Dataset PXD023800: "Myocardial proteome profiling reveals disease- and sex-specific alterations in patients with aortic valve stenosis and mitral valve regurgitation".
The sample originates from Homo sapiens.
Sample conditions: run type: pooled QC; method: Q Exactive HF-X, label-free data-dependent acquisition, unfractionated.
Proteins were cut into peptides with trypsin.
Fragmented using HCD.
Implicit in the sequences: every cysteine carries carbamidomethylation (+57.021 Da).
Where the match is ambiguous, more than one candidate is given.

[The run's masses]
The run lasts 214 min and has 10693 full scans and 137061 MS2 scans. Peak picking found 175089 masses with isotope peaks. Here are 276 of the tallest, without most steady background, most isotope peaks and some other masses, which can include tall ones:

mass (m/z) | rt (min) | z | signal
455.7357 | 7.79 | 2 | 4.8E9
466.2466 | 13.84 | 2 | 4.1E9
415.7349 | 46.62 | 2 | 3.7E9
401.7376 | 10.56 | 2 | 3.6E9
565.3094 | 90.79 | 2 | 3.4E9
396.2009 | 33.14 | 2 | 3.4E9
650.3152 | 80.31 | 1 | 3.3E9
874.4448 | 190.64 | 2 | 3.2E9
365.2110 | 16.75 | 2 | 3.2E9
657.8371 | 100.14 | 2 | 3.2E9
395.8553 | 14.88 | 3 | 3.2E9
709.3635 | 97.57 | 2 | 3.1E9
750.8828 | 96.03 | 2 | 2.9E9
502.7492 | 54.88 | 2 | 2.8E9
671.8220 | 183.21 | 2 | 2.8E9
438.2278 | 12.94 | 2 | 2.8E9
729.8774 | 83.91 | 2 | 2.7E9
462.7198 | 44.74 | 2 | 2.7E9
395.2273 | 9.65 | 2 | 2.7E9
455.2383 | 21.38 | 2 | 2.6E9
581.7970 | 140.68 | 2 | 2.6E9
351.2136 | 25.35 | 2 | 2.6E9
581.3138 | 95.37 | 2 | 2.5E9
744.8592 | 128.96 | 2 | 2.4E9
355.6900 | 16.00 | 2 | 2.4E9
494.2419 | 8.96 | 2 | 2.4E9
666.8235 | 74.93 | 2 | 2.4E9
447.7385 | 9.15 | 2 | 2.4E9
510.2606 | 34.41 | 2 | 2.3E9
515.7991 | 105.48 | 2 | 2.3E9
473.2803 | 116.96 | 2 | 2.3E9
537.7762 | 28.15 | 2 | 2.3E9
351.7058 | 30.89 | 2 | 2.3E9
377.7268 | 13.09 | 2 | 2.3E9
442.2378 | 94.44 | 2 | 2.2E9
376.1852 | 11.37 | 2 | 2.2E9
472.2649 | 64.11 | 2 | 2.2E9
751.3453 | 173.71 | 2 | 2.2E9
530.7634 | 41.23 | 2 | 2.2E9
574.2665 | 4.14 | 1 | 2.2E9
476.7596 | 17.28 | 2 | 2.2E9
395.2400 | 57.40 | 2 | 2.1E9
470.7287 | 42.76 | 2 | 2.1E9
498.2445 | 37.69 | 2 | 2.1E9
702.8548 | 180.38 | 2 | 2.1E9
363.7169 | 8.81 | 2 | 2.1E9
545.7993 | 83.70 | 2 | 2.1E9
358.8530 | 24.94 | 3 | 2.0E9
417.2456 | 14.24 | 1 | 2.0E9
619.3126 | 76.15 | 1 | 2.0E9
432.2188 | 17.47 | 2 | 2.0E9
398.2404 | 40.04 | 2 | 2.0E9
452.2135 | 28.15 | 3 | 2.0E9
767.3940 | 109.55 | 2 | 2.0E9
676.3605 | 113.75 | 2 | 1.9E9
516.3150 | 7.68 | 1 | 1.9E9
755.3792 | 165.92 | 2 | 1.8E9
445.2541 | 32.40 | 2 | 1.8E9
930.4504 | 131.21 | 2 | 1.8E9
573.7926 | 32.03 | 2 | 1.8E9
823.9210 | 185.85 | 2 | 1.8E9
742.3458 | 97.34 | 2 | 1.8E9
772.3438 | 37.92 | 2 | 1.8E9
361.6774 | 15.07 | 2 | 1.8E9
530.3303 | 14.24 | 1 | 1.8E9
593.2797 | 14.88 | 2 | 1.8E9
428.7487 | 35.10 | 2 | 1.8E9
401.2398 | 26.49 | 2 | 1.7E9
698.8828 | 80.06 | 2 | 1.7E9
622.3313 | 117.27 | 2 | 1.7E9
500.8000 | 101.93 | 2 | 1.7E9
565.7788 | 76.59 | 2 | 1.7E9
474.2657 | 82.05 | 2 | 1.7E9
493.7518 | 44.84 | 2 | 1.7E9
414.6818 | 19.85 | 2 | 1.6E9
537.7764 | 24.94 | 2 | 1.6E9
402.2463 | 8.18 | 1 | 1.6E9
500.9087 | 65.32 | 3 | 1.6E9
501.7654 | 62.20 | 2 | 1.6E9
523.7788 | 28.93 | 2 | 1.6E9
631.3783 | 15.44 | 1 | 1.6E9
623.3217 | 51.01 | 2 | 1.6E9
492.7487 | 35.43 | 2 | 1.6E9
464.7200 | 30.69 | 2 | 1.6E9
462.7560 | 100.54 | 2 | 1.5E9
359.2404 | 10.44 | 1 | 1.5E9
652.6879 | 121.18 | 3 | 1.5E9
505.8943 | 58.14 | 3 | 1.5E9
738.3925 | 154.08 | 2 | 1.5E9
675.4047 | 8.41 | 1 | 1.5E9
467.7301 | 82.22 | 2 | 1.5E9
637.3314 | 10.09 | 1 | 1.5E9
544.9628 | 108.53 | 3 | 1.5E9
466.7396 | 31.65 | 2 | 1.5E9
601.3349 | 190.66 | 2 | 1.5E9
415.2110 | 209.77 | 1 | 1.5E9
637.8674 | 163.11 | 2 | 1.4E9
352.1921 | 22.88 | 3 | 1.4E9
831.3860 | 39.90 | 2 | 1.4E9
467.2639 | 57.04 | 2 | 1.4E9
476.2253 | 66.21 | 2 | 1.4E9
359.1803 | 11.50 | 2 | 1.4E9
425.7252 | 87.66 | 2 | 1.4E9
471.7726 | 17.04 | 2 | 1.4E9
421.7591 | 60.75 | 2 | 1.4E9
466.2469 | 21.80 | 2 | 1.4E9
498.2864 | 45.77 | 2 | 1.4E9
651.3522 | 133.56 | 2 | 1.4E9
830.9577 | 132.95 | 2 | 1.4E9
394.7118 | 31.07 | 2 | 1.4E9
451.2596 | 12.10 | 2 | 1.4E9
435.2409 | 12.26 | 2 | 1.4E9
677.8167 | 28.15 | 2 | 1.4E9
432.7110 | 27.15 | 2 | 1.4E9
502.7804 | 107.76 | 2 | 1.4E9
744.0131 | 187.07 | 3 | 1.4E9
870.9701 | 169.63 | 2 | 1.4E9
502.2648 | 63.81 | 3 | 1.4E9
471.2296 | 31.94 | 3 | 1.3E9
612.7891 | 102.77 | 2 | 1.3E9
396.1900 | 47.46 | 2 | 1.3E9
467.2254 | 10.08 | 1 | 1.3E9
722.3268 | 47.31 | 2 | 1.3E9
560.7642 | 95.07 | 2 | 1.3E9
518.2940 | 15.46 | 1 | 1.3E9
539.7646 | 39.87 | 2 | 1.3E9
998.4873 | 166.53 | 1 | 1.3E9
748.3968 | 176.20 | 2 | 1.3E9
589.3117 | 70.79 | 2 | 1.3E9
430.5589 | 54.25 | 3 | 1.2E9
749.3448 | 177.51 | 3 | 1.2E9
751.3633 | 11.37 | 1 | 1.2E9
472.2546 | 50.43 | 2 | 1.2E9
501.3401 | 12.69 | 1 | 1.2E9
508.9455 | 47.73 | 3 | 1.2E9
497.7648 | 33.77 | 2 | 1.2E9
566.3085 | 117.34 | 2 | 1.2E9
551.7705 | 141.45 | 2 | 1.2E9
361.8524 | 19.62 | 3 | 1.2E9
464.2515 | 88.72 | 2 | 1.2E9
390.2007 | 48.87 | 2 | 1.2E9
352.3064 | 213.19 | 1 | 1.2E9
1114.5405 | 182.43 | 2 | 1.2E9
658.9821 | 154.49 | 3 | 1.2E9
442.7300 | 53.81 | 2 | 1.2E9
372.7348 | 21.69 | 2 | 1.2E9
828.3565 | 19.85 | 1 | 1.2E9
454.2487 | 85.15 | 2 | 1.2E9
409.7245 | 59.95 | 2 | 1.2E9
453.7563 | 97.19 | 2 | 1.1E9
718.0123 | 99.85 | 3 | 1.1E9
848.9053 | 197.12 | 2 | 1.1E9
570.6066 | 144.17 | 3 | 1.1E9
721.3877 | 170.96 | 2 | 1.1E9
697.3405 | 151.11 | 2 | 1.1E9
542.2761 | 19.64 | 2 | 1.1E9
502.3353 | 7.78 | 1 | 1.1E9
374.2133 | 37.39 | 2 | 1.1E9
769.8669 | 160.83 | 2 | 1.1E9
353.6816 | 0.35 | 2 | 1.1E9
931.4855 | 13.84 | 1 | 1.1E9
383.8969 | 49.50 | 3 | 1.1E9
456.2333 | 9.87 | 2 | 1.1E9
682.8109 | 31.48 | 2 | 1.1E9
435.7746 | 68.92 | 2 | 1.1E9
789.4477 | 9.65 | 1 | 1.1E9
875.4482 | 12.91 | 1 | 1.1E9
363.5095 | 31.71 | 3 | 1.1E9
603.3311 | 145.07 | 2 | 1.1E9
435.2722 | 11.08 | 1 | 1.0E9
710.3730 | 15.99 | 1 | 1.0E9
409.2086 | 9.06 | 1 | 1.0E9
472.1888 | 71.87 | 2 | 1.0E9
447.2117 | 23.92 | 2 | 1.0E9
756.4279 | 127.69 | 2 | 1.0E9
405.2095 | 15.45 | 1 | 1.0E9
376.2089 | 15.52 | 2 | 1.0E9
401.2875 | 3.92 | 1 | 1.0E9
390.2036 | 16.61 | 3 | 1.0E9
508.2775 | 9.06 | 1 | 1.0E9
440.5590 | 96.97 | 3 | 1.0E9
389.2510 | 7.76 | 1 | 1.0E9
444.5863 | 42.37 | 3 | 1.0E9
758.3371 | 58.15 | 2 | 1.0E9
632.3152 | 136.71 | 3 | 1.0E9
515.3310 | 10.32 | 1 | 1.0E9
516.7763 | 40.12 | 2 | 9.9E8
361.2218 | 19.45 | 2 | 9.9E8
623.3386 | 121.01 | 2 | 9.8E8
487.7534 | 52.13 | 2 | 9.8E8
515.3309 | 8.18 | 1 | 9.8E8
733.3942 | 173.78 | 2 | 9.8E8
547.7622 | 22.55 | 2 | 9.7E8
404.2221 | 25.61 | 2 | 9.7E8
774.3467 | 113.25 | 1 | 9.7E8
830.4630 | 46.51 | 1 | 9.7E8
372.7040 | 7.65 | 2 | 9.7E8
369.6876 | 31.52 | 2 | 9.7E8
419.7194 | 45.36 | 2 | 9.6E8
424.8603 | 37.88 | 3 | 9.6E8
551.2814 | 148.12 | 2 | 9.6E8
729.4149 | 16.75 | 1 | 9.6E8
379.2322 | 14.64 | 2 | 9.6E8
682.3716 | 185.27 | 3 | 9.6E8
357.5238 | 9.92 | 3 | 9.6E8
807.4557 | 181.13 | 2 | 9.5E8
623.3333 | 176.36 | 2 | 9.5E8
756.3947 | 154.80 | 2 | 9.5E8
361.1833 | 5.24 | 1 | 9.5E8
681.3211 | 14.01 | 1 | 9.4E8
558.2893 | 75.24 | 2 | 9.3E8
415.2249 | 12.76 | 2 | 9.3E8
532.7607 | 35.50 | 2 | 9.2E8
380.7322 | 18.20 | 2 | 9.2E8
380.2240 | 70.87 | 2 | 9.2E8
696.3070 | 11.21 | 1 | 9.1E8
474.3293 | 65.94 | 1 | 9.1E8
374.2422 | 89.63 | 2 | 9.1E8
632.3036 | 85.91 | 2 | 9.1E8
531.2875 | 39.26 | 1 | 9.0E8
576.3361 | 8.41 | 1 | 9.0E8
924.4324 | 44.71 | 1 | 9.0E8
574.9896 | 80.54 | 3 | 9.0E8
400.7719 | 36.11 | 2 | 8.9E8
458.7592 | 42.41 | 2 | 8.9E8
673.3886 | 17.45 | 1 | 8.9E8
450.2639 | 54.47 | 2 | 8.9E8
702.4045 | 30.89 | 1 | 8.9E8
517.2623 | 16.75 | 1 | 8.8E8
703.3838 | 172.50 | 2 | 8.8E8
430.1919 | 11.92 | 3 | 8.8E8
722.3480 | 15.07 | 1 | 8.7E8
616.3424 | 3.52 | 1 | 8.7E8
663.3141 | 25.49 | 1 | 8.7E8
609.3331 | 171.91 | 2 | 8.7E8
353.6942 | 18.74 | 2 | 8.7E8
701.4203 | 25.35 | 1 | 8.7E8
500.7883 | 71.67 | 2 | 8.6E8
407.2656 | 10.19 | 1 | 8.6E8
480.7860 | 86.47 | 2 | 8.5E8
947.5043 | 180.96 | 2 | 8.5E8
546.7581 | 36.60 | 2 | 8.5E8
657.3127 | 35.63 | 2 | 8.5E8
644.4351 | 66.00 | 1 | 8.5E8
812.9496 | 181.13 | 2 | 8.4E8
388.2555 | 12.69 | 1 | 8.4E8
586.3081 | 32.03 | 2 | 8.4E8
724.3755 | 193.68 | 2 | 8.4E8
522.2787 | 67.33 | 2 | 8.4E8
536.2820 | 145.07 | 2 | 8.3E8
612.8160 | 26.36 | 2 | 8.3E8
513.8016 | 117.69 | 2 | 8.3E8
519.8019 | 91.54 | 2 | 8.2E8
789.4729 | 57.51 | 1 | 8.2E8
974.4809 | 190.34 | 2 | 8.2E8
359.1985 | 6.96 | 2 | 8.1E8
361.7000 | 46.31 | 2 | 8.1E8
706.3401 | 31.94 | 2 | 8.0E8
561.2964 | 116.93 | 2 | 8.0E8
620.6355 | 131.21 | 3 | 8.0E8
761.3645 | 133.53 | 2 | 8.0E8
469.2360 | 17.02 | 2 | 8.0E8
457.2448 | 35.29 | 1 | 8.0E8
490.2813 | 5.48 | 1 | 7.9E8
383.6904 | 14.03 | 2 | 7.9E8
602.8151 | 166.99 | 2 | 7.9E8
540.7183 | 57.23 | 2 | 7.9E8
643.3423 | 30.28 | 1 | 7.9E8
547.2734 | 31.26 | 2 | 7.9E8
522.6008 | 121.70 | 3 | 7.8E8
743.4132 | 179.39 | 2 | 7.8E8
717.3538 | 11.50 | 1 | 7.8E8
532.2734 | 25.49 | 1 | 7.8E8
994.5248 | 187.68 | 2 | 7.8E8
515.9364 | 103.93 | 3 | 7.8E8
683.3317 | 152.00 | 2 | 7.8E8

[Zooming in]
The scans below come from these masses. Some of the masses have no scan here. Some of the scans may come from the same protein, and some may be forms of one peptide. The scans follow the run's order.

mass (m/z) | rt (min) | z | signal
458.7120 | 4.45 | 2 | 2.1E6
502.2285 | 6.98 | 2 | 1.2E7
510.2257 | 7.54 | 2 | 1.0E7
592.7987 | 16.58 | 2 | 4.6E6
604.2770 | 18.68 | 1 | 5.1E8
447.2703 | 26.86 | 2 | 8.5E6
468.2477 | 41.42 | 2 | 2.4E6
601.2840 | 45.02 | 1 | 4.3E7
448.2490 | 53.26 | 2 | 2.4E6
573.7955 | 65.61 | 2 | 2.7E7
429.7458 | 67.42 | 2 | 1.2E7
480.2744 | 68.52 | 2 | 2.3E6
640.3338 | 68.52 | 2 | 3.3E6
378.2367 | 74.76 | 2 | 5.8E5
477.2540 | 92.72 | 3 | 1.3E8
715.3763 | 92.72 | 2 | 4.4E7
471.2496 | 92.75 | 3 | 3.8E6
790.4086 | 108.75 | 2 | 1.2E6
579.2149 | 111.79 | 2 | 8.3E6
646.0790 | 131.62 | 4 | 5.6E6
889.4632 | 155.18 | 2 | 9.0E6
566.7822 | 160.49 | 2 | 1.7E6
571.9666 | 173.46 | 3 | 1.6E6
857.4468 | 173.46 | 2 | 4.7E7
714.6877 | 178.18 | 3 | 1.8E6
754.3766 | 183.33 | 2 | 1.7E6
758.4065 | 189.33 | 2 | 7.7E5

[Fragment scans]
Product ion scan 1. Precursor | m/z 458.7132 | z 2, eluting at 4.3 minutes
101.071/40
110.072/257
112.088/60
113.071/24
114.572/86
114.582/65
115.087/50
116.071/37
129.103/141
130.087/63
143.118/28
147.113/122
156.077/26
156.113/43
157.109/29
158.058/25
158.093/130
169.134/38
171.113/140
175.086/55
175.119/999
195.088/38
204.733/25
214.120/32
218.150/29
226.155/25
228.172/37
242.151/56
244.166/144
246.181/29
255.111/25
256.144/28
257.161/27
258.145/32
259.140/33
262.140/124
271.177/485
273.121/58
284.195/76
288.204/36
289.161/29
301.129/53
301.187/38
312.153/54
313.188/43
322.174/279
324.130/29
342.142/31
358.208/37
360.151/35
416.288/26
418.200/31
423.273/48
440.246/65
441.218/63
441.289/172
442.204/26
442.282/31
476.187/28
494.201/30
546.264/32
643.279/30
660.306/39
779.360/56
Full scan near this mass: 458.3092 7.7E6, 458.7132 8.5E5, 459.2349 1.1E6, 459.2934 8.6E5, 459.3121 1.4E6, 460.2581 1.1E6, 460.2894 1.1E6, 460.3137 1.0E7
Candidates:
1) HYEEGPGK - favoured
From: Cytochrome c oxidase subunit 7C, mitochondrial (COX7C, P15954), if the peptide is right
Peak identities: 147.113 (y1), 301.187 (y3), 358.208 (y4), 779.360 (y7), 301.129 (b2), 129.103 (y1-H2O), 130.087 (y1-NH3), 110.072 (Imm-H)

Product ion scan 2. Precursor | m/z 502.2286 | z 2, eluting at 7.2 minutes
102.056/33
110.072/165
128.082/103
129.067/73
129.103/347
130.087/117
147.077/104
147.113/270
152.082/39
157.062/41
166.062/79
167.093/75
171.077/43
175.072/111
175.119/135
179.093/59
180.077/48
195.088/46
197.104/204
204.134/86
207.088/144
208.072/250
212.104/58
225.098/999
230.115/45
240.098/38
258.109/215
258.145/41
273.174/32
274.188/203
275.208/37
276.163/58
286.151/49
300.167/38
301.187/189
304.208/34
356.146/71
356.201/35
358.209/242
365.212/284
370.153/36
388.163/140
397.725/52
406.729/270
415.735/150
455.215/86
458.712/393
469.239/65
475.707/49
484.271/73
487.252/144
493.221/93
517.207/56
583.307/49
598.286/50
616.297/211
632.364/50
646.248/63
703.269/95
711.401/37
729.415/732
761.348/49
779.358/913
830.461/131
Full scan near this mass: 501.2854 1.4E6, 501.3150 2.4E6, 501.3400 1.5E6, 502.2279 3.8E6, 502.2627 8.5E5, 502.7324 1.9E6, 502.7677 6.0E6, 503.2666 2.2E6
Candidates:
1) SHYEEGPGK - secure
From: Cytochrome c oxidase subunit 7C, mitochondrial (COX7C, P15954)
Peak identities: 147.113 (y1), 204.134 (y2), 301.187 (y3), 358.209 (y4), 487.252 (y5), 616.297 (y6), 779.358 (y7), 458.712 (y8++), 225.098 (b2), 388.163 (b3), 517.207 (b4), 646.248 (b5), 703.269 (b6), 129.103 (y1-H2O), 130.087 (y1-NH3), 469.239 (y5-H2O), 598.286 (y6-H2O), 761.348 (y7-H2O), 207.088 (b2-H2O), 370.153 (b3-H2O), 197.104 (a2), 493.221 (p-H2O++), 212.104 (int. GPG), 102.056 (Imm-E), 110.072 (Imm-H)

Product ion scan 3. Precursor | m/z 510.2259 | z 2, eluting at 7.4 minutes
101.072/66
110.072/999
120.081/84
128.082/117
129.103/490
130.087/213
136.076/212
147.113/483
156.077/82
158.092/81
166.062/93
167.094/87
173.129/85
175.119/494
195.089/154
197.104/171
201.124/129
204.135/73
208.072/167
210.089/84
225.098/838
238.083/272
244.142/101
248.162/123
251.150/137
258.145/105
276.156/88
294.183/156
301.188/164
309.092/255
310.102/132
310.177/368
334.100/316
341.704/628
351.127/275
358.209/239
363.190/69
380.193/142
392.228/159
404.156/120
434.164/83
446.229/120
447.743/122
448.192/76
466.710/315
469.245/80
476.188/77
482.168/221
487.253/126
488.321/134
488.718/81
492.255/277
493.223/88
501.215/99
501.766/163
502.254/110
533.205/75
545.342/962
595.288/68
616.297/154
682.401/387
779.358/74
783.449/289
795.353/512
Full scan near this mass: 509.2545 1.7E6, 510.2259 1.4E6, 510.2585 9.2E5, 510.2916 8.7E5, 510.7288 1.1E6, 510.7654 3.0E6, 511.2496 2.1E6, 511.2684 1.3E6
Candidates: none found

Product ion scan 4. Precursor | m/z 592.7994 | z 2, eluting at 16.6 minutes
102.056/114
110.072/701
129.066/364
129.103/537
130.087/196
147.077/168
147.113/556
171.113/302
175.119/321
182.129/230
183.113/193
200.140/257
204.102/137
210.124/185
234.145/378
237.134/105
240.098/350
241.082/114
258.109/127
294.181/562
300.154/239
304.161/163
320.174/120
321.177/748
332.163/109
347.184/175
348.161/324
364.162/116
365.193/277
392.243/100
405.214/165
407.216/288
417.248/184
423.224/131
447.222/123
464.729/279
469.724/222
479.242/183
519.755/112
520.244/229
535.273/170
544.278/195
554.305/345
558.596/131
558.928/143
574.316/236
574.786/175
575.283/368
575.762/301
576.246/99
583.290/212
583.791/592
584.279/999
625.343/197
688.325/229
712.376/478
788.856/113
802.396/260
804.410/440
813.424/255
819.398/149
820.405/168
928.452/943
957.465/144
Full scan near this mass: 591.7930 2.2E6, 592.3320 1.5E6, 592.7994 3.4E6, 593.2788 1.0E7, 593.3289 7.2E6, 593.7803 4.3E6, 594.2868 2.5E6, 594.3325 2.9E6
Candidates:
1) QVHP[Oxidation]DTGISSK - favoured
From: Histone H2B type 1-J (H2BC11, P06899) (or a close relative), if the peptide is right
Peak identities: 147.113 (y1), 234.145 (y2), 321.177 (y3), 820.405 (y8), 957.465 (y9), 479.242 (y9++), 365.193 (b3), 129.103 (y1-H2O), 130.087 (y1-NH3), 574.316 (y6-H2O), 802.396 (y8-H2O), 210.124 (b2-H2O), 347.184 (b3-H2O), 576.246 (b5-NH3), 200.140 (a2), 583.791 (p-H2O++), 110.072 (Imm-H)

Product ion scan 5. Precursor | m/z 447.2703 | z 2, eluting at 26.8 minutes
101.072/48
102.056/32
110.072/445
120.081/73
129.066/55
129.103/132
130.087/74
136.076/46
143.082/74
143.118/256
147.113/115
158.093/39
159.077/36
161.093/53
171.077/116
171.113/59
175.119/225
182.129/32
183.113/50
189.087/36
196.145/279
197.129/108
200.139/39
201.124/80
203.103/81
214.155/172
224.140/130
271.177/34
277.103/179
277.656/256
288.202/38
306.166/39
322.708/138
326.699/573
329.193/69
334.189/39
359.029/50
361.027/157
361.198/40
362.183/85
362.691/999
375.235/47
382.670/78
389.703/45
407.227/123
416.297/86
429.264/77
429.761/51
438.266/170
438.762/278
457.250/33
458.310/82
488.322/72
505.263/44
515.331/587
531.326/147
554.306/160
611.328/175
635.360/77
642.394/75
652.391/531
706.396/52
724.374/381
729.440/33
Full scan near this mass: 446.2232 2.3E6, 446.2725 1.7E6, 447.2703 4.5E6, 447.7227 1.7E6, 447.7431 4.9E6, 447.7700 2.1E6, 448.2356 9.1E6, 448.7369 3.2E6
Candidates:
1) GLAHQIVR - probable
From: Putative uncharacterized protein C19orf81 (C19orf81, C9J6K1)
Peak identities: 175.119 (y1), 515.331 (y4), 652.391 (y5), 326.699 (y5++), 171.113 (b2), 158.093 (y1-NH3), 635.360 (y5-NH3), 706.396 (y6-NH3), 224.140 (b3-H2O), 361.198 (b4-H2O), 143.118 (a2), 214.155 (a3), 438.266 (p-H2O++), 438.762 (p-NH3++), 101.072 (Imm-Q), 110.072 (Imm-H)

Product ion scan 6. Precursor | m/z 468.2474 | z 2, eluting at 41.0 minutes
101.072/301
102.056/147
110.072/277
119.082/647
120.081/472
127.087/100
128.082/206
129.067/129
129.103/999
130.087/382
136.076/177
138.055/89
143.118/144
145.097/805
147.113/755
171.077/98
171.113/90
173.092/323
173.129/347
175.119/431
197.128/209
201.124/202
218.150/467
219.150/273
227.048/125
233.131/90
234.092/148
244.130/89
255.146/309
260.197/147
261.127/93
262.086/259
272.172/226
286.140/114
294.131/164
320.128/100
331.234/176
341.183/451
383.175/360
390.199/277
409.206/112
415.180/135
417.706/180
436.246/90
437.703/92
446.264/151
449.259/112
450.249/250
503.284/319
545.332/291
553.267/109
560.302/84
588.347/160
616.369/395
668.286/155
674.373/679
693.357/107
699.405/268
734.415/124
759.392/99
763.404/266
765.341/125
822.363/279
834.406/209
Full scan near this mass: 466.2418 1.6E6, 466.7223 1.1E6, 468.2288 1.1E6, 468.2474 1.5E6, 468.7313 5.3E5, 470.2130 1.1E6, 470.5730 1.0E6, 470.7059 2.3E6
Candidates:
1) TAM[Oxidation]LLGDAK - secure
From: NAD(P) transhydrogenase, mitochondrial (NNT, Q13423)
Peak identities: 147.113 (y1), 218.150 (y2), 390.199 (y4), 503.284 (y5), 616.369 (y6), 763.404 (y7), 173.092 (b2), 320.128 (b3), 129.103 (y1-H2O), 130.087 (y1-NH3), 201.124 (y2-NH3), 699.405 (y7-CH4SO), 145.097 (a2), 436.246 (p-CH4SO++), 286.140 (int. LGD)

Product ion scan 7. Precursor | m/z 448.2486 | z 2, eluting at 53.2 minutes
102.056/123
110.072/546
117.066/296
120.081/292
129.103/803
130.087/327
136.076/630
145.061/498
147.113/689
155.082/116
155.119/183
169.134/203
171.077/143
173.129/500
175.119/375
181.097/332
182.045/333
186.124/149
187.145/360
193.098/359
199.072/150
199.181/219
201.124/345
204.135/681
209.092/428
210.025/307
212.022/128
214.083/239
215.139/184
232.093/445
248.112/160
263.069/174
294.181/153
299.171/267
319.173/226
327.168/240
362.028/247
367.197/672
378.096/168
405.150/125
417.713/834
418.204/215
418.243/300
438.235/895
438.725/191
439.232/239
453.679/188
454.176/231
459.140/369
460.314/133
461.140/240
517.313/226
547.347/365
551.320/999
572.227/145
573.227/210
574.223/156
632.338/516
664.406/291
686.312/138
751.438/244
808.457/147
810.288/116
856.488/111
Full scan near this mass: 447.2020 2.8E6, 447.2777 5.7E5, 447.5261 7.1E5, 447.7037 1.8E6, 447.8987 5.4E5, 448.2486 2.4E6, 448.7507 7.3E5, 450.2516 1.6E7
Candidates:
1) SGSLIAYGK - secure
From: NAD(P) transhydrogenase, mitochondrial (NNT, Q13423)
Peak identities: 147.113 (y1), 204.135 (y2), 367.197 (y3), 438.235 (y4), 551.320 (y5), 664.406 (y6), 751.438 (y7), 808.457 (y8), 145.061 (b2), 232.093 (b3), 129.103 (y1-H2O), 130.087 (y1-NH3), 186.124 (y2-H2O), 214.083 (b3-H2O), 327.168 (b4-H2O), 117.066 (a2), 136.076 (Imm-Y)

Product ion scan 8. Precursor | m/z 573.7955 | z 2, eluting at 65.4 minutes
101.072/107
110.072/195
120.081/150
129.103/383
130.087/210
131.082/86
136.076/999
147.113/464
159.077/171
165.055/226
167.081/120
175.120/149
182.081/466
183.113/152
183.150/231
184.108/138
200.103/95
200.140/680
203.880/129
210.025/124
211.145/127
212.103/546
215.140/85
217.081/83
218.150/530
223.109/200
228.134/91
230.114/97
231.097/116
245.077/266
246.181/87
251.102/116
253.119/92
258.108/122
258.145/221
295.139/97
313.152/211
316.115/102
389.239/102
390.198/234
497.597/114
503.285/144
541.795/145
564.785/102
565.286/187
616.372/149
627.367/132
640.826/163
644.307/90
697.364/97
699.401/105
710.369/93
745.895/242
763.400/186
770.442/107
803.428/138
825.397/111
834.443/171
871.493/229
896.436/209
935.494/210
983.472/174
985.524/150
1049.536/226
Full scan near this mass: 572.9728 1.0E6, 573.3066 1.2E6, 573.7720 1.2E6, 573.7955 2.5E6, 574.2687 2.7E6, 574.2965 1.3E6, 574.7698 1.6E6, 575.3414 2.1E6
Against scan 6, the neutral mass is about 211.10 Da heavier. The peaks in common include that scan's y1, y2, y4, y5, y6 and y7.
Candidates:
1) PNTAM[Oxidation]LLGDAK - secure
From: NAD(P) transhydrogenase, mitochondrial (NNT, Q13423)
Peak identities: 147.113 (y1), 218.150 (y2), 390.198 (y4), 503.285 (y5), 616.372 (y6), 763.400 (y7), 834.443 (y8), 935.494 (y9), 1049.536 (y10), 212.103 (b2), 313.152 (b3), 644.307 (b6), 129.103 (y1-H2O), 130.087 (y1-NH3), 200.140 (y2-H2O), 699.401 (y7-CH4SO), 770.442 (y8-CH4SO), 871.493 (y9-CH4SO), 295.139 (b3-H2O), 184.108 (a2), 541.795 (p-CH4SO++), 564.785 (p-H2O++), 565.286 (p-NH3++)

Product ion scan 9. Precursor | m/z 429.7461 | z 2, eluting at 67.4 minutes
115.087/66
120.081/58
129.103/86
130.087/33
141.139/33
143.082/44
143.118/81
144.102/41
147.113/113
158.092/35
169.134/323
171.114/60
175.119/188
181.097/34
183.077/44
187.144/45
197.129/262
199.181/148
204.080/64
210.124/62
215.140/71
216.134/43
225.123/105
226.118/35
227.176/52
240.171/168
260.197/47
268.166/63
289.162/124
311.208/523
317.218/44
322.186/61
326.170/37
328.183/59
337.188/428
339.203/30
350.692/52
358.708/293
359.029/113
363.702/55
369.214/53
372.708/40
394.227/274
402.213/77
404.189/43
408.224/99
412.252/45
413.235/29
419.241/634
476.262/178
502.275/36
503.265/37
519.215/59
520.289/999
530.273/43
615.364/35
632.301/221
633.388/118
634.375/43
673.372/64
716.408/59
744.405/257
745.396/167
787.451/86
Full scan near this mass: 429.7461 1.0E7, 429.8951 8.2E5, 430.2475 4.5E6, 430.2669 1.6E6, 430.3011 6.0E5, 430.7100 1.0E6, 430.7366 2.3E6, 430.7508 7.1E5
Candidates:
1) AAT[Dehydrated]ITPFR - favoured
From: NAD(P) transhydrogenase, mitochondrial (NNT, Q13423), if the peptide is right
Peak identities: 175.119 (y1), 322.186 (y2), 419.241 (y3), 520.289 (y4), 716.408 (y6), 358.708 (y6++), 787.451 (y7), 394.227 (y7++), 143.082 (b2), 226.118 (b3), 339.203 (b4), 158.092 (y1-NH3), 402.213 (y3-NH3), 502.275 (y4-H2O), 503.265 (y4-NH3), 615.364 (y5-H2O), 115.087 (a2), 311.208 (a4), 268.166 (int. AT[Dehydrated]I), 369.214 (int. AT[Dehydrated]IT), 120.081 (Imm-F)

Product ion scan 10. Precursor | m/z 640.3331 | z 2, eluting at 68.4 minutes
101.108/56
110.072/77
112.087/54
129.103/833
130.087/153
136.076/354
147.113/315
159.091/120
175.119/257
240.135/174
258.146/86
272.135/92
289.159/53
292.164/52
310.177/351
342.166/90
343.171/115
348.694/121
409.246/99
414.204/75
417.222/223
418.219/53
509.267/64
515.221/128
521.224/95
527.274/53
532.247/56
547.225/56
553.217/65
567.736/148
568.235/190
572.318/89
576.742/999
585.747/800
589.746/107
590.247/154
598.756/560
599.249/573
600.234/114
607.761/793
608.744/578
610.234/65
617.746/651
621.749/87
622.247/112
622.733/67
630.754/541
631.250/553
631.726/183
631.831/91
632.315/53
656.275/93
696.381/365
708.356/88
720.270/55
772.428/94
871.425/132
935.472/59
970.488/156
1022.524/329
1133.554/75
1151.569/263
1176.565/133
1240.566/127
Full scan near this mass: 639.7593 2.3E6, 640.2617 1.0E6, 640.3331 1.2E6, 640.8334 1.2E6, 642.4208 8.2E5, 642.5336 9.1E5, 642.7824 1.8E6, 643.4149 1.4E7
Candidates:
1) KESYSIYVYK - secure
From: Histone H2B type 1-J (H2BC11, P06899) (or a close relative)
Peak identities: 147.113 (y1), 310.177 (y2), 409.246 (y3), 572.318 (y4), 772.428 (y6), 1022.524 (y8), 1151.569 (y9), 258.146 (b2), 708.356 (b6), 871.425 (b7), 970.488 (b8), 1133.554 (b9), 129.103 (y1-H2O), 130.087 (y1-NH3), 292.164 (y2-H2O), 240.135 (b2-H2O), 101.108 (a1), 631.831 (p-NH3++), 136.076 (Imm-Y)

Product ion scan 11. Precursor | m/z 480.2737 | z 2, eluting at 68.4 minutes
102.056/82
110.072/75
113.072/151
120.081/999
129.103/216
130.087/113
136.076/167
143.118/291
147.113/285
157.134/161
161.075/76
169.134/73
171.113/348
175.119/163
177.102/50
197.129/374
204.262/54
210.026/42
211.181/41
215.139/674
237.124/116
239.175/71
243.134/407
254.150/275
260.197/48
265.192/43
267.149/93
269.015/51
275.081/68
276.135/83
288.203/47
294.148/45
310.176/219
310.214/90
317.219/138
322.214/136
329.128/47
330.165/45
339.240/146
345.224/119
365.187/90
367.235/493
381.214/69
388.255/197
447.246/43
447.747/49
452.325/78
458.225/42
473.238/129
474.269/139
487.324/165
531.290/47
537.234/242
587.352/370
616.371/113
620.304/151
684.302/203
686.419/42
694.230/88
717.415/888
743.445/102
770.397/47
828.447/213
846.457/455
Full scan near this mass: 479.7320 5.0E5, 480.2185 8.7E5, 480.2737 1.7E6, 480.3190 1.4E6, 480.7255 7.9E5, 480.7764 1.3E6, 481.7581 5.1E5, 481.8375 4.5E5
Candidates:
1) IETEVAGLK - secure
From: Mitochondrial calcium uniporter regulator 1 (MCUR1, Q96AQ8)
Peak identities: 147.113 (y1), 260.197 (y2), 317.219 (y3), 388.255 (y4), 487.324 (y5), 616.371 (y6), 717.415 (y7), 846.457 (y8), 243.134 (b2), 129.103 (y1-H2O), 130.087 (y1-NH3), 828.447 (y8-H2O), 215.139 (a2), 330.165 (int. TEV), 102.056 (Imm-E)
Another precursor seems to contribute: AGFFGDAM[Oxidation]K, charge 2, m/z 480.22; its peaks: 276.135 (b3), 294.148 (y2), 365.187 (y3), 537.234 (y5), 684.302 (y6)

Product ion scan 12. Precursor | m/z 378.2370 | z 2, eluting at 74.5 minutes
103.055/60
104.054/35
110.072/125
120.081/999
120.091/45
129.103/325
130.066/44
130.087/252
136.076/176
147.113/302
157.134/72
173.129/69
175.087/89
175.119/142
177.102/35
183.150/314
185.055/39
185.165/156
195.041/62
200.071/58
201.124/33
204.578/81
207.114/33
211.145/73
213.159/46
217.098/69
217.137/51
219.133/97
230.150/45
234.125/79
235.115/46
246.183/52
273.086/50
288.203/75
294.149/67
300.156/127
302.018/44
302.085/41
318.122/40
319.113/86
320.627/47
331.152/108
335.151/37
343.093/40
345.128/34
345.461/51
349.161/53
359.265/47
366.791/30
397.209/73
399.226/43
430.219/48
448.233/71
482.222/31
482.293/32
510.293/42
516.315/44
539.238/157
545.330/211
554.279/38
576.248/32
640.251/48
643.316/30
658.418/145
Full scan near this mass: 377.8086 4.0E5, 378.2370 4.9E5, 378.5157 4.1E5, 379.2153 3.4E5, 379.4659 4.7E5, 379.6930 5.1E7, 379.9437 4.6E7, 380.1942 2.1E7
Candidates:
1) PIADLVK - probable
From: NAD(P) transhydrogenase, mitochondrial (NNT, Q13423)
Peak identities: 147.113 (y1), 246.183 (y2), 359.265 (y3), 545.330 (y5), 658.418 (y6), 211.145 (b2), 397.209 (b4), 510.293 (b5), 129.103 (y1-H2O), 130.087 (y1-NH3), 183.150 (a2), 300.156 (int. IAD), 399.226 (int. ADLV)

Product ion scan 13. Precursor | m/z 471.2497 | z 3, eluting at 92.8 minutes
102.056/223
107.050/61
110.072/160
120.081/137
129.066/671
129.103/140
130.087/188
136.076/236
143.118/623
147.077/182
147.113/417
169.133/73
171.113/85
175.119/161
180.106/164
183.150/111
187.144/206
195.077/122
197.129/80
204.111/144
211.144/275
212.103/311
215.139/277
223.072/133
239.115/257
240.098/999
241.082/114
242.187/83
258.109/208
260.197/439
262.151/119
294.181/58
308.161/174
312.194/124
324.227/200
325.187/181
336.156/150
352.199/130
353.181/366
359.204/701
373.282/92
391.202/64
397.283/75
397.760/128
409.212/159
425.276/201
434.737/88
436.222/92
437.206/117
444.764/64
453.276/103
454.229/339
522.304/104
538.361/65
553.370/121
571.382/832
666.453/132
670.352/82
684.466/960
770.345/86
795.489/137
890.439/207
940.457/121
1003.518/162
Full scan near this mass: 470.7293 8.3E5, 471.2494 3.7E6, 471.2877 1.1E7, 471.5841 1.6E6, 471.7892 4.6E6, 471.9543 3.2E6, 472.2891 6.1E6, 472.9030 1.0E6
Candidates:
1) GITHIGYTD[Dehydrated]LPSR - uncertain
2) GITHIGYT[Dehydrated]DLPSR - uncertain
Same sequence; the site is what is uncertain.
From: NAD(P) transhydrogenase, mitochondrial (NNT, Q13423)
Peak identities, assuming the first: 175.119 (y1), 262.151 (y2), 359.204 (y3), 180.106 (y3++), 670.352 (y6), 890.439 (y8), 1003.518 (y9), 171.113 (b2), 522.304 (b5), 940.457 (b9), 437.206 (y8-NH3++), 143.118 (a2), 308.161 (int. D[Dehydrated]LP), 352.199 (int. ITH), 110.072 (Imm-H), 136.076 (Imm-Y)

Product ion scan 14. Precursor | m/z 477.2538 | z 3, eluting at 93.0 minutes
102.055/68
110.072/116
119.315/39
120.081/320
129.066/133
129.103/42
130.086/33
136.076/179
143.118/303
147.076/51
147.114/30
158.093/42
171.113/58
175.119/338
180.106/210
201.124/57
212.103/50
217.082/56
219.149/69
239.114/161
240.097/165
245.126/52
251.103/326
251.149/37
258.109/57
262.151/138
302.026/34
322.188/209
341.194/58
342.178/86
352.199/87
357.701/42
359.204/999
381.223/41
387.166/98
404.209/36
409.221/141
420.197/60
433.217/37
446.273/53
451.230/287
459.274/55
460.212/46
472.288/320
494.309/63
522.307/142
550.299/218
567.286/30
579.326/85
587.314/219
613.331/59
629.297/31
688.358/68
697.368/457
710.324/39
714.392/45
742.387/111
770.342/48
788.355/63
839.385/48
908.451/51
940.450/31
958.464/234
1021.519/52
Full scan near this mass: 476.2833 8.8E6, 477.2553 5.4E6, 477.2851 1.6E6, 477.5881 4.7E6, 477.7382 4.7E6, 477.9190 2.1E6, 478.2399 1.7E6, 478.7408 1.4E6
Candidates:
1) GITHIGYTDLPSR - secure
From: NAD(P) transhydrogenase, mitochondrial (NNT, Q13423)
Peak identities: 175.119 (y1), 262.151 (y2), 359.204 (y3), 180.106 (y3++), 472.288 (y4), 587.314 (y5), 688.358 (y6), 908.451 (y8), 1021.519 (y9), 171.113 (b2), 409.221 (b4), 522.307 (b5), 579.326 (b6), 742.387 (b7), 958.464 (b9), 158.093 (y1-NH3), 245.126 (y2-NH3), 341.194 (y3-H2O), 342.178 (y3-NH3), 940.450 (b9-H2O), 143.118 (a2), 381.223 (a4), 494.309 (a5), 714.392 (a7), 217.082 (int. TD), 239.114 (int. TH), 251.149 (int. HI), 352.199 (int. ITH), 110.072 (Imm-H), 136.076 (Imm-Y)

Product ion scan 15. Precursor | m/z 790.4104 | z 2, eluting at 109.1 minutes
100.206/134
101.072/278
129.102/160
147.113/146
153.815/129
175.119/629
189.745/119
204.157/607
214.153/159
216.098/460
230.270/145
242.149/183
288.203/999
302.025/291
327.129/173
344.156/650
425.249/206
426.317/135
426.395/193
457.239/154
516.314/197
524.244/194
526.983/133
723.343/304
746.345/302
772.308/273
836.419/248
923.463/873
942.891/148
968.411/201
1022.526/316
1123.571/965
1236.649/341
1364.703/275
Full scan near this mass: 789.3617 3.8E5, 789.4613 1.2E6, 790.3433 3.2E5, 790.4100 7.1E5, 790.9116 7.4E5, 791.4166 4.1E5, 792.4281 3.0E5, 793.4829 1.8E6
Candidates: unassigned

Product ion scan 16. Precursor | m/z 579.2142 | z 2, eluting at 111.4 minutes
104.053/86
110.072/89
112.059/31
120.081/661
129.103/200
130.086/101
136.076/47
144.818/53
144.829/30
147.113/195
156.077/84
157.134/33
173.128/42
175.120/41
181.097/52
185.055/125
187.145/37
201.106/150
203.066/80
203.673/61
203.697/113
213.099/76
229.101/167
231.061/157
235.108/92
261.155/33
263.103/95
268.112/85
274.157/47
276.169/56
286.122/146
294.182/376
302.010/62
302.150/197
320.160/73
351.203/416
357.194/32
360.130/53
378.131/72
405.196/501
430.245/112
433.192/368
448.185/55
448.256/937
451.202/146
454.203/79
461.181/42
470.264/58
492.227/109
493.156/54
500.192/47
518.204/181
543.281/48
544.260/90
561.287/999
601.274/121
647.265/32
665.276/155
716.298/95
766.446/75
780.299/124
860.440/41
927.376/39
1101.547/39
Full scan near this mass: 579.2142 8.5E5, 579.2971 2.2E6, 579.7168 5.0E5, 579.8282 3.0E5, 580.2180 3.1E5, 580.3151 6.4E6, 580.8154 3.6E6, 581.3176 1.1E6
Candidates:
1) DDFDFGTM[Oxidation]GH - secure
From: NAD(P) transhydrogenase, mitochondrial (NNT, Q13423)
Peak identities: 156.077 (y1), 213.099 (y2), 360.130 (y3), 461.181 (y4), 518.204 (y5), 665.276 (y6), 780.299 (y7), 927.376 (y8), 231.061 (b2), 378.131 (b3), 493.156 (b4), 454.203 (y5-CH4SO), 500.192 (y5-H2O), 601.274 (y6-CH4SO), 647.265 (y6-H2O), 716.298 (y7-CH4SO), 203.066 (a2), 104.053 (Imm-M), 110.072 (Imm-H), 120.081 (Imm-F)

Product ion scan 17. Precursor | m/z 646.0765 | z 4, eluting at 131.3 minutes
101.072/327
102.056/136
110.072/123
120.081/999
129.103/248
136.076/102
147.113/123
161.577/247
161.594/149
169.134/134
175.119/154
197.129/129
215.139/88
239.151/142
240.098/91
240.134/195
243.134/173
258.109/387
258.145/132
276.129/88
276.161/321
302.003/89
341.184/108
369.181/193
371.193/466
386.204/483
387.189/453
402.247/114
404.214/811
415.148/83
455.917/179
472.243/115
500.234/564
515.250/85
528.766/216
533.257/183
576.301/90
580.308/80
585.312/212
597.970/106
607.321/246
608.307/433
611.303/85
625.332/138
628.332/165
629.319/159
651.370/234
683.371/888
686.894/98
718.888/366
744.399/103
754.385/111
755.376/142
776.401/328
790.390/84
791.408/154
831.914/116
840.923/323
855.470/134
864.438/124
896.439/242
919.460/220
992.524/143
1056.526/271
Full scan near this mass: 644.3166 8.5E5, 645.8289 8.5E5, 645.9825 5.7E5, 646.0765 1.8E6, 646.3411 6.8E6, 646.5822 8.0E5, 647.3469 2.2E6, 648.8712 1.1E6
Candidates:
1) QKPDGVFQEDAPVIHQEM[Oxidation]IGGLR picked at isotope +1 - favoured
2) QKPDGVFQ[Deamidated]EDAPVIHQEM[Oxidation]IGGLR - outside chance
From: Complement C3 (C3, P01024)
Peak identities, assuming the first: 175.119 (y1), 402.247 (y4), 791.408 (y7), 919.460 (y8), 1056.526 (y9), 528.766 (y9++), 585.312 (y10++), 683.371 (y12++), 455.917 (y12+++), 718.888 (y13++), 776.401 (y14++), 840.923 (y15++), 625.332 (b6), 515.250 (b9++), 855.470 (y8-CH4SO), 992.524 (y9-CH4SO), 576.301 (y10-H2O++), 651.370 (y12-CH4SO++), 686.894 (y13-CH4SO++), 744.399 (y14-CH4SO++), 831.914 (y15-H2O++), 896.439 (y16-NH3++), 239.151 (b2-H2O), 240.134 (b2-NH3), 607.321 (b6-H2O), 608.307 (b6-NH3), 754.385 (b7-H2O), 755.376 (b7-NH3), 101.072 (a1), 169.134 (int. PV-CO), 197.129 (int. PV), 240.098 (int. QE-H2O), 258.109 (int. QE), 341.184 (int. KPD), 102.056 (Imm-E), 110.072 (Imm-H), 120.081 (Imm-F)

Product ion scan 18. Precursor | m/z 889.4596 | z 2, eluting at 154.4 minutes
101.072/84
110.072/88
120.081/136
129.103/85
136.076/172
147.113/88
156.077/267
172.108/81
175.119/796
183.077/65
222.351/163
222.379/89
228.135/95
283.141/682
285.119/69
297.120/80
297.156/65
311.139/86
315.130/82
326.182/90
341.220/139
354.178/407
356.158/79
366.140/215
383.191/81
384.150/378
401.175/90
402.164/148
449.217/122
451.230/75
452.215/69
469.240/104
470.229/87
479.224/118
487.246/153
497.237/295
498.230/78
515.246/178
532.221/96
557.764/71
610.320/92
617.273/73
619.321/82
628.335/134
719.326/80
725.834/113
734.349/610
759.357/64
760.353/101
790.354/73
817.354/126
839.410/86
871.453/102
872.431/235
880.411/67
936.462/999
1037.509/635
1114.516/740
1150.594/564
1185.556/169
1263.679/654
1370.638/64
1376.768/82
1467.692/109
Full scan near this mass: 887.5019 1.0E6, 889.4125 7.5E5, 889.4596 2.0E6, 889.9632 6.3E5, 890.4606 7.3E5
Candidates:
1) EANSIIITPGYGLCAAK - secure
From: NAD(P) transhydrogenase, mitochondrial (NNT, Q13423)
Peak identities: 147.113 (y1), 449.217 (y4), 619.321 (y6), 839.410 (y8), 936.462 (y9), 1037.509 (y10), 1150.594 (y11), 1263.679 (y12), 1376.768 (y13), 315.130 (b3), 402.164 (b4), 515.246 (b5), 628.335 (b6), 129.103 (y1-H2O), 183.077 (b2-H2O), 297.120 (b3-H2O), 384.150 (b4-H2O), 497.237 (b5-H2O), 610.320 (b6-H2O), 136.076 (Imm-Y)

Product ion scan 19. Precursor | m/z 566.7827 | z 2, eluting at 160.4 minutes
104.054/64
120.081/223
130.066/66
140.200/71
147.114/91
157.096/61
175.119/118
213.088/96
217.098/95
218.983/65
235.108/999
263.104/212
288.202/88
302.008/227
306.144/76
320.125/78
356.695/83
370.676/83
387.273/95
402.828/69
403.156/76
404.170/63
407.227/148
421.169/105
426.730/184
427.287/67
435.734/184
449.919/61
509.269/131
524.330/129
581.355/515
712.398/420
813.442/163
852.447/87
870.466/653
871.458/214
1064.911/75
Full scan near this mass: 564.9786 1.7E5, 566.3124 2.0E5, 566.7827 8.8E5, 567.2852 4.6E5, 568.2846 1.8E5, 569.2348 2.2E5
Candidates:
1) DFGTMGHVIR - secure
From: NAD(P) transhydrogenase, mitochondrial (NNT, Q13423)
Peak identities: 175.119 (y1), 288.202 (y2), 387.273 (y3), 524.330 (y4), 581.355 (y5), 712.398 (y6), 356.695 (y6++), 813.442 (y7), 407.227 (y7++), 870.466 (y8), 435.734 (y8++), 509.269 (y9++), 263.104 (b2), 320.125 (b3), 421.169 (b4), 852.447 (y8-H2O), 426.730 (y8-H2O++), 403.156 (b4-H2O), 235.108 (a2), 306.144 (int. FGT), 104.054 (Imm-M), 120.081 (Imm-F)

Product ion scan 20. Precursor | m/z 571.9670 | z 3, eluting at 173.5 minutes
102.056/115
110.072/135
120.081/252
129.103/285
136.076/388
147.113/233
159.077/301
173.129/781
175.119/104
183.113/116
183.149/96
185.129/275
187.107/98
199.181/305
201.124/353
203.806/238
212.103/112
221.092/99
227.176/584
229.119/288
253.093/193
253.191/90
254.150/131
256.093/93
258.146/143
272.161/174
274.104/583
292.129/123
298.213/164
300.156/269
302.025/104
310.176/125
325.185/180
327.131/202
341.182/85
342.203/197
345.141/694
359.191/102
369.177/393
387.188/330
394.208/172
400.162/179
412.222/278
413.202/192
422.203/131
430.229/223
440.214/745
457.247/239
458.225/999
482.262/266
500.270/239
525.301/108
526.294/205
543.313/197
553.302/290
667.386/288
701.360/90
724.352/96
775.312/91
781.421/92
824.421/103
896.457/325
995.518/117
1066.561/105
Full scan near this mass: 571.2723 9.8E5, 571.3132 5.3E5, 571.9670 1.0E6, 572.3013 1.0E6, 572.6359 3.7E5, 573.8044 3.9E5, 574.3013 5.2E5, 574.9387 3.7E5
Candidates:
1) SLGVGYAAVDNPIFYK - secure
From: NAD(P) transhydrogenase, mitochondrial (NNT, Q13423)
Peak identities: 147.113 (y1), 310.176 (y2), 457.247 (y3), 667.386 (y5), 781.421 (y6), 896.457 (y7), 995.518 (y8), 1066.561 (y9), 201.124 (b2), 258.146 (b3), 129.103 (y1-H2O), 440.214 (y3-NH3), 553.302 (y4-NH3), 183.113 (b2-H2O), 701.360 (b8-H2O), 173.129 (a2), 292.129 (int. GYA), 327.131 (int. DNP), 120.081 (Imm-F), 136.076 (Imm-Y)

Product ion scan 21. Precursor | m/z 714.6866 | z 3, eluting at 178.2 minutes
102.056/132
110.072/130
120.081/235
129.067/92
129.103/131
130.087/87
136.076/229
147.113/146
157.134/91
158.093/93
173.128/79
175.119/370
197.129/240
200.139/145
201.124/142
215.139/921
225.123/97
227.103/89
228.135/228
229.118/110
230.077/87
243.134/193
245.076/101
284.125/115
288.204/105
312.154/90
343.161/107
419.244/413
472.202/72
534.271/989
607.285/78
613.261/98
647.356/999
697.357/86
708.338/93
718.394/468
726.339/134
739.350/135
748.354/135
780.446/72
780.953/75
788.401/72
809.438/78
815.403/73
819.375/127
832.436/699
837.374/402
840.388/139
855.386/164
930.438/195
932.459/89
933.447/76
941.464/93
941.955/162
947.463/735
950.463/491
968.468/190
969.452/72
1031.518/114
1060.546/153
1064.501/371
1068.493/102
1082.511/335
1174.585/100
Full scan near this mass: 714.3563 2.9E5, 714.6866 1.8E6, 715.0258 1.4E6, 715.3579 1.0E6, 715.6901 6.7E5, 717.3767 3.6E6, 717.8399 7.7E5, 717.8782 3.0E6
Candidates:
1) EISGTHTEINLDNAIDMIR - secure
From: NAD(P) transhydrogenase, mitochondrial (NNT, Q13423)
Peak identities: 175.119 (y1), 288.204 (y2), 419.244 (y3), 534.271 (y4), 647.356 (y5), 718.394 (y6), 832.436 (y7), 947.463 (y8), 1060.546 (y9), 1174.585 (y10), 950.463 (y17++), 243.134 (b2), 726.339 (b7), 855.386 (b8), 968.468 (b9), 1082.511 (b10), 748.354 (b14++), 158.093 (y1-NH3), 815.403 (y7-NH3), 930.438 (y8-NH3), 941.464 (y17-H2O++), 941.955 (y17-NH3++), 225.123 (b2-H2O), 312.154 (b3-H2O), 607.285 (b6-H2O), 708.338 (b7-H2O), 837.374 (b8-H2O), 1064.501 (b10-H2O), 739.350 (b14-H2O++), 102.056 (a1), 215.139 (a2), 173.128 (int. IS-CO), 200.139 (int. IN-CO), 201.124 (int. IS), 228.135 (int. IN), 229.118 (int. LD), 230.077 (int. DN), 343.161 (int. NLD), 110.072 (Imm-H)

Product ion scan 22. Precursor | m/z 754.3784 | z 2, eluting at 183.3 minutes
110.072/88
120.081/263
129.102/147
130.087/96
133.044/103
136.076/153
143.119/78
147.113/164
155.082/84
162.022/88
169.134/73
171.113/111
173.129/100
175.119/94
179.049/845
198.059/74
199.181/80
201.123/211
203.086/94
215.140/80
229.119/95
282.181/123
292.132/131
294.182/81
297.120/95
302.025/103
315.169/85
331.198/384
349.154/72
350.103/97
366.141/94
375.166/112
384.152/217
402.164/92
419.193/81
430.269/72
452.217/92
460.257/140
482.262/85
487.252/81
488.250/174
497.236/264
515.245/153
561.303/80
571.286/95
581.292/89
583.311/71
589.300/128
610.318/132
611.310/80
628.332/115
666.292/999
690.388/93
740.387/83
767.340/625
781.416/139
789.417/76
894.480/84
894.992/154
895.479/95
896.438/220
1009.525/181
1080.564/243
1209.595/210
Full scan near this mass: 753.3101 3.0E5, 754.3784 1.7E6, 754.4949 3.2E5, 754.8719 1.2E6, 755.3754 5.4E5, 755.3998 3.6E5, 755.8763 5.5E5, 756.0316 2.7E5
Relative to scan 18, this peptide measures about 270.16 Da lighter. Recurring here: that scan's b4, b5 and b6. Shifted by that mass: that scan's y4 to 179.049 (y1 here), y6 to 349.154 (y3 here), y9 to 666.292 (y6 here), y10 to 767.340 (y7 here).
Candidates:
1) EANSIIITPGYGLC - secure
From: NAD(P) transhydrogenase, mitochondrial (NNT, Q13423)
Peak identities: 179.049 (y1), 292.132 (y2), 349.154 (y3), 666.292 (y6), 767.340 (y7), 402.164 (b4), 515.245 (b5), 628.332 (b6), 297.120 (b3-H2O), 384.152 (b4-H2O), 497.236 (b5-H2O), 610.318 (b6-H2O), 611.310 (b6-NH3), 487.252 (a5), 315.169 (int. NSI), 375.166 (int. PGYG), 419.193 (int. TPGY), 488.250 (int. PGYGL), 133.044 (Imm-C(cam)), 136.076 (Imm-Y)

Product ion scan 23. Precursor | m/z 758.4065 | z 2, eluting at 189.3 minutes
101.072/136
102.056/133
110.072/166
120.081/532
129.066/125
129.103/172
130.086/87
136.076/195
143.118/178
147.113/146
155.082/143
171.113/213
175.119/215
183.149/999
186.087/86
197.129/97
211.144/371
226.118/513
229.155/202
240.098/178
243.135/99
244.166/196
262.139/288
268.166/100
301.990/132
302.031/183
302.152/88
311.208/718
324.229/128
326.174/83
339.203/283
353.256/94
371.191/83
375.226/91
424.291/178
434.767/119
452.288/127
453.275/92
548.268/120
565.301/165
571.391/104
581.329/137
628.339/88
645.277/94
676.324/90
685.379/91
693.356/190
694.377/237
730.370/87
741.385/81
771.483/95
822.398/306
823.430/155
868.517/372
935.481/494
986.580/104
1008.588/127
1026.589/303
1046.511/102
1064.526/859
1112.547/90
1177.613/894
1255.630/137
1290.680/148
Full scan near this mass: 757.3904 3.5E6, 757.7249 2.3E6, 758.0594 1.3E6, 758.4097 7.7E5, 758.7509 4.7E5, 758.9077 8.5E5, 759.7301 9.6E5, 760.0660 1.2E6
Candidates:
1) AGPILELEQW[Trp->Kynurenin]IDK - probable
From: Corrinoid adenosyltransferase MMAB (MMAB, Q96EY8)
Peak identities: 147.113 (y1), 262.139 (y2), 375.226 (y3), 565.301 (y4), 693.356 (y5), 822.398 (y6), 935.481 (y7), 1064.526 (y8), 1177.613 (y9), 694.377 (y11++), 129.066 (b2), 226.118 (b3), 339.203 (b4), 452.288 (b5), 581.329 (b6), 129.103 (y1-H2O), 130.086 (y1-NH3), 548.268 (y4-NH3), 676.324 (y5-NH3), 1046.511 (y8-H2O), 101.072 (a2), 311.208 (a4), 424.291 (a5), 155.082 (int. GP), 183.149 (int. PI-CO), 211.144 (int. PI), 243.135 (int. LE), 268.166 (int. GPI), 324.229 (int. PIL), 371.191 (int. LEQ), 102.056 (Imm-E)

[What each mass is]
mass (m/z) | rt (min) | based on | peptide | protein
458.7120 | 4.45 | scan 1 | HYEEGPGK (uncertain) | COX7C, if the peptide is right
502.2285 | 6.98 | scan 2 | SHYEEGPGK | COX7C
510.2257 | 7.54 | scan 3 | unassigned | -
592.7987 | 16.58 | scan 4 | QVHP[Oxidation]DTGISSK (uncertain) | H2BC11 (or a close relative), if the peptide is right
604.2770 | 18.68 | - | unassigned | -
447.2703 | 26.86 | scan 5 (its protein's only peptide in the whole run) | GLAHQIVR | C19orf81 (rests on one peptide)
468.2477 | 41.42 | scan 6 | TAM[Oxidation]LLGDAK | NNT
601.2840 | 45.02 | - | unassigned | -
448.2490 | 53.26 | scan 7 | SGSLIAYGK | NNT
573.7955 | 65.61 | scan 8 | PNTAM[Oxidation]LLGDAK | NNT
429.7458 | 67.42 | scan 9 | AAT[Dehydrated]ITPFR (uncertain) | NNT, if the peptide is right
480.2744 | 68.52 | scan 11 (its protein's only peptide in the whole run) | IETEVAGLK | MCUR1 (rests on one peptide)
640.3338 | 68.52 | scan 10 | KESYSIYVYK | H2BC11 (or a close relative)
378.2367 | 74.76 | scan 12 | PIADLVK | NNT
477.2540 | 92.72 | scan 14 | GITHIGYTDLPSR | NNT
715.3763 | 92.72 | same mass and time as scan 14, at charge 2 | GITHIGYTDLPSR | NNT
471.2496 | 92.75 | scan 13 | GITHIGYTD[Dehydrated]LPSR (site uncertain) | NNT
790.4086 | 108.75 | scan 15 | unassigned | -
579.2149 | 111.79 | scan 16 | DDFDFGTM[Oxidation]GH | NNT
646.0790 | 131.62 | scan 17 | QKPDGVFQEDAPVIHQEM[Oxidation]IGGLR picked at isotope +1 (modification uncertain) | C3
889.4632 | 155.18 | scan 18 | EANSIIITPGYGLCAAK | NNT
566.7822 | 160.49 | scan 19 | DFGTMGHVIR | NNT
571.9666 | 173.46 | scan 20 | SLGVGYAAVDNPIFYK | NNT
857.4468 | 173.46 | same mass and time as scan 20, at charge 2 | SLGVGYAAVDNPIFYK | NNT
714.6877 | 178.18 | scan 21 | EISGTHTEINLDNAIDMIR | NNT
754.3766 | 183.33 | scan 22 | EANSIIITPGYGLC | NNT
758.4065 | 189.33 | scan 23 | AGPILELEQW[Trp->Kynurenin]IDK | MMAB

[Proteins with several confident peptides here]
- Scans 6, 7, 8, 12, 13, 14, 16, 18, 19, 20, 21 and 22: 11 peptides of NAD(P) transhydrogenase, mitochondrial (NNT, Q13423). These scans cover residues 367-379, 412-424, 754-762, 904-939, 943-949 and 1044-1070 of its 1086 residues. Scan 9 may belong here too.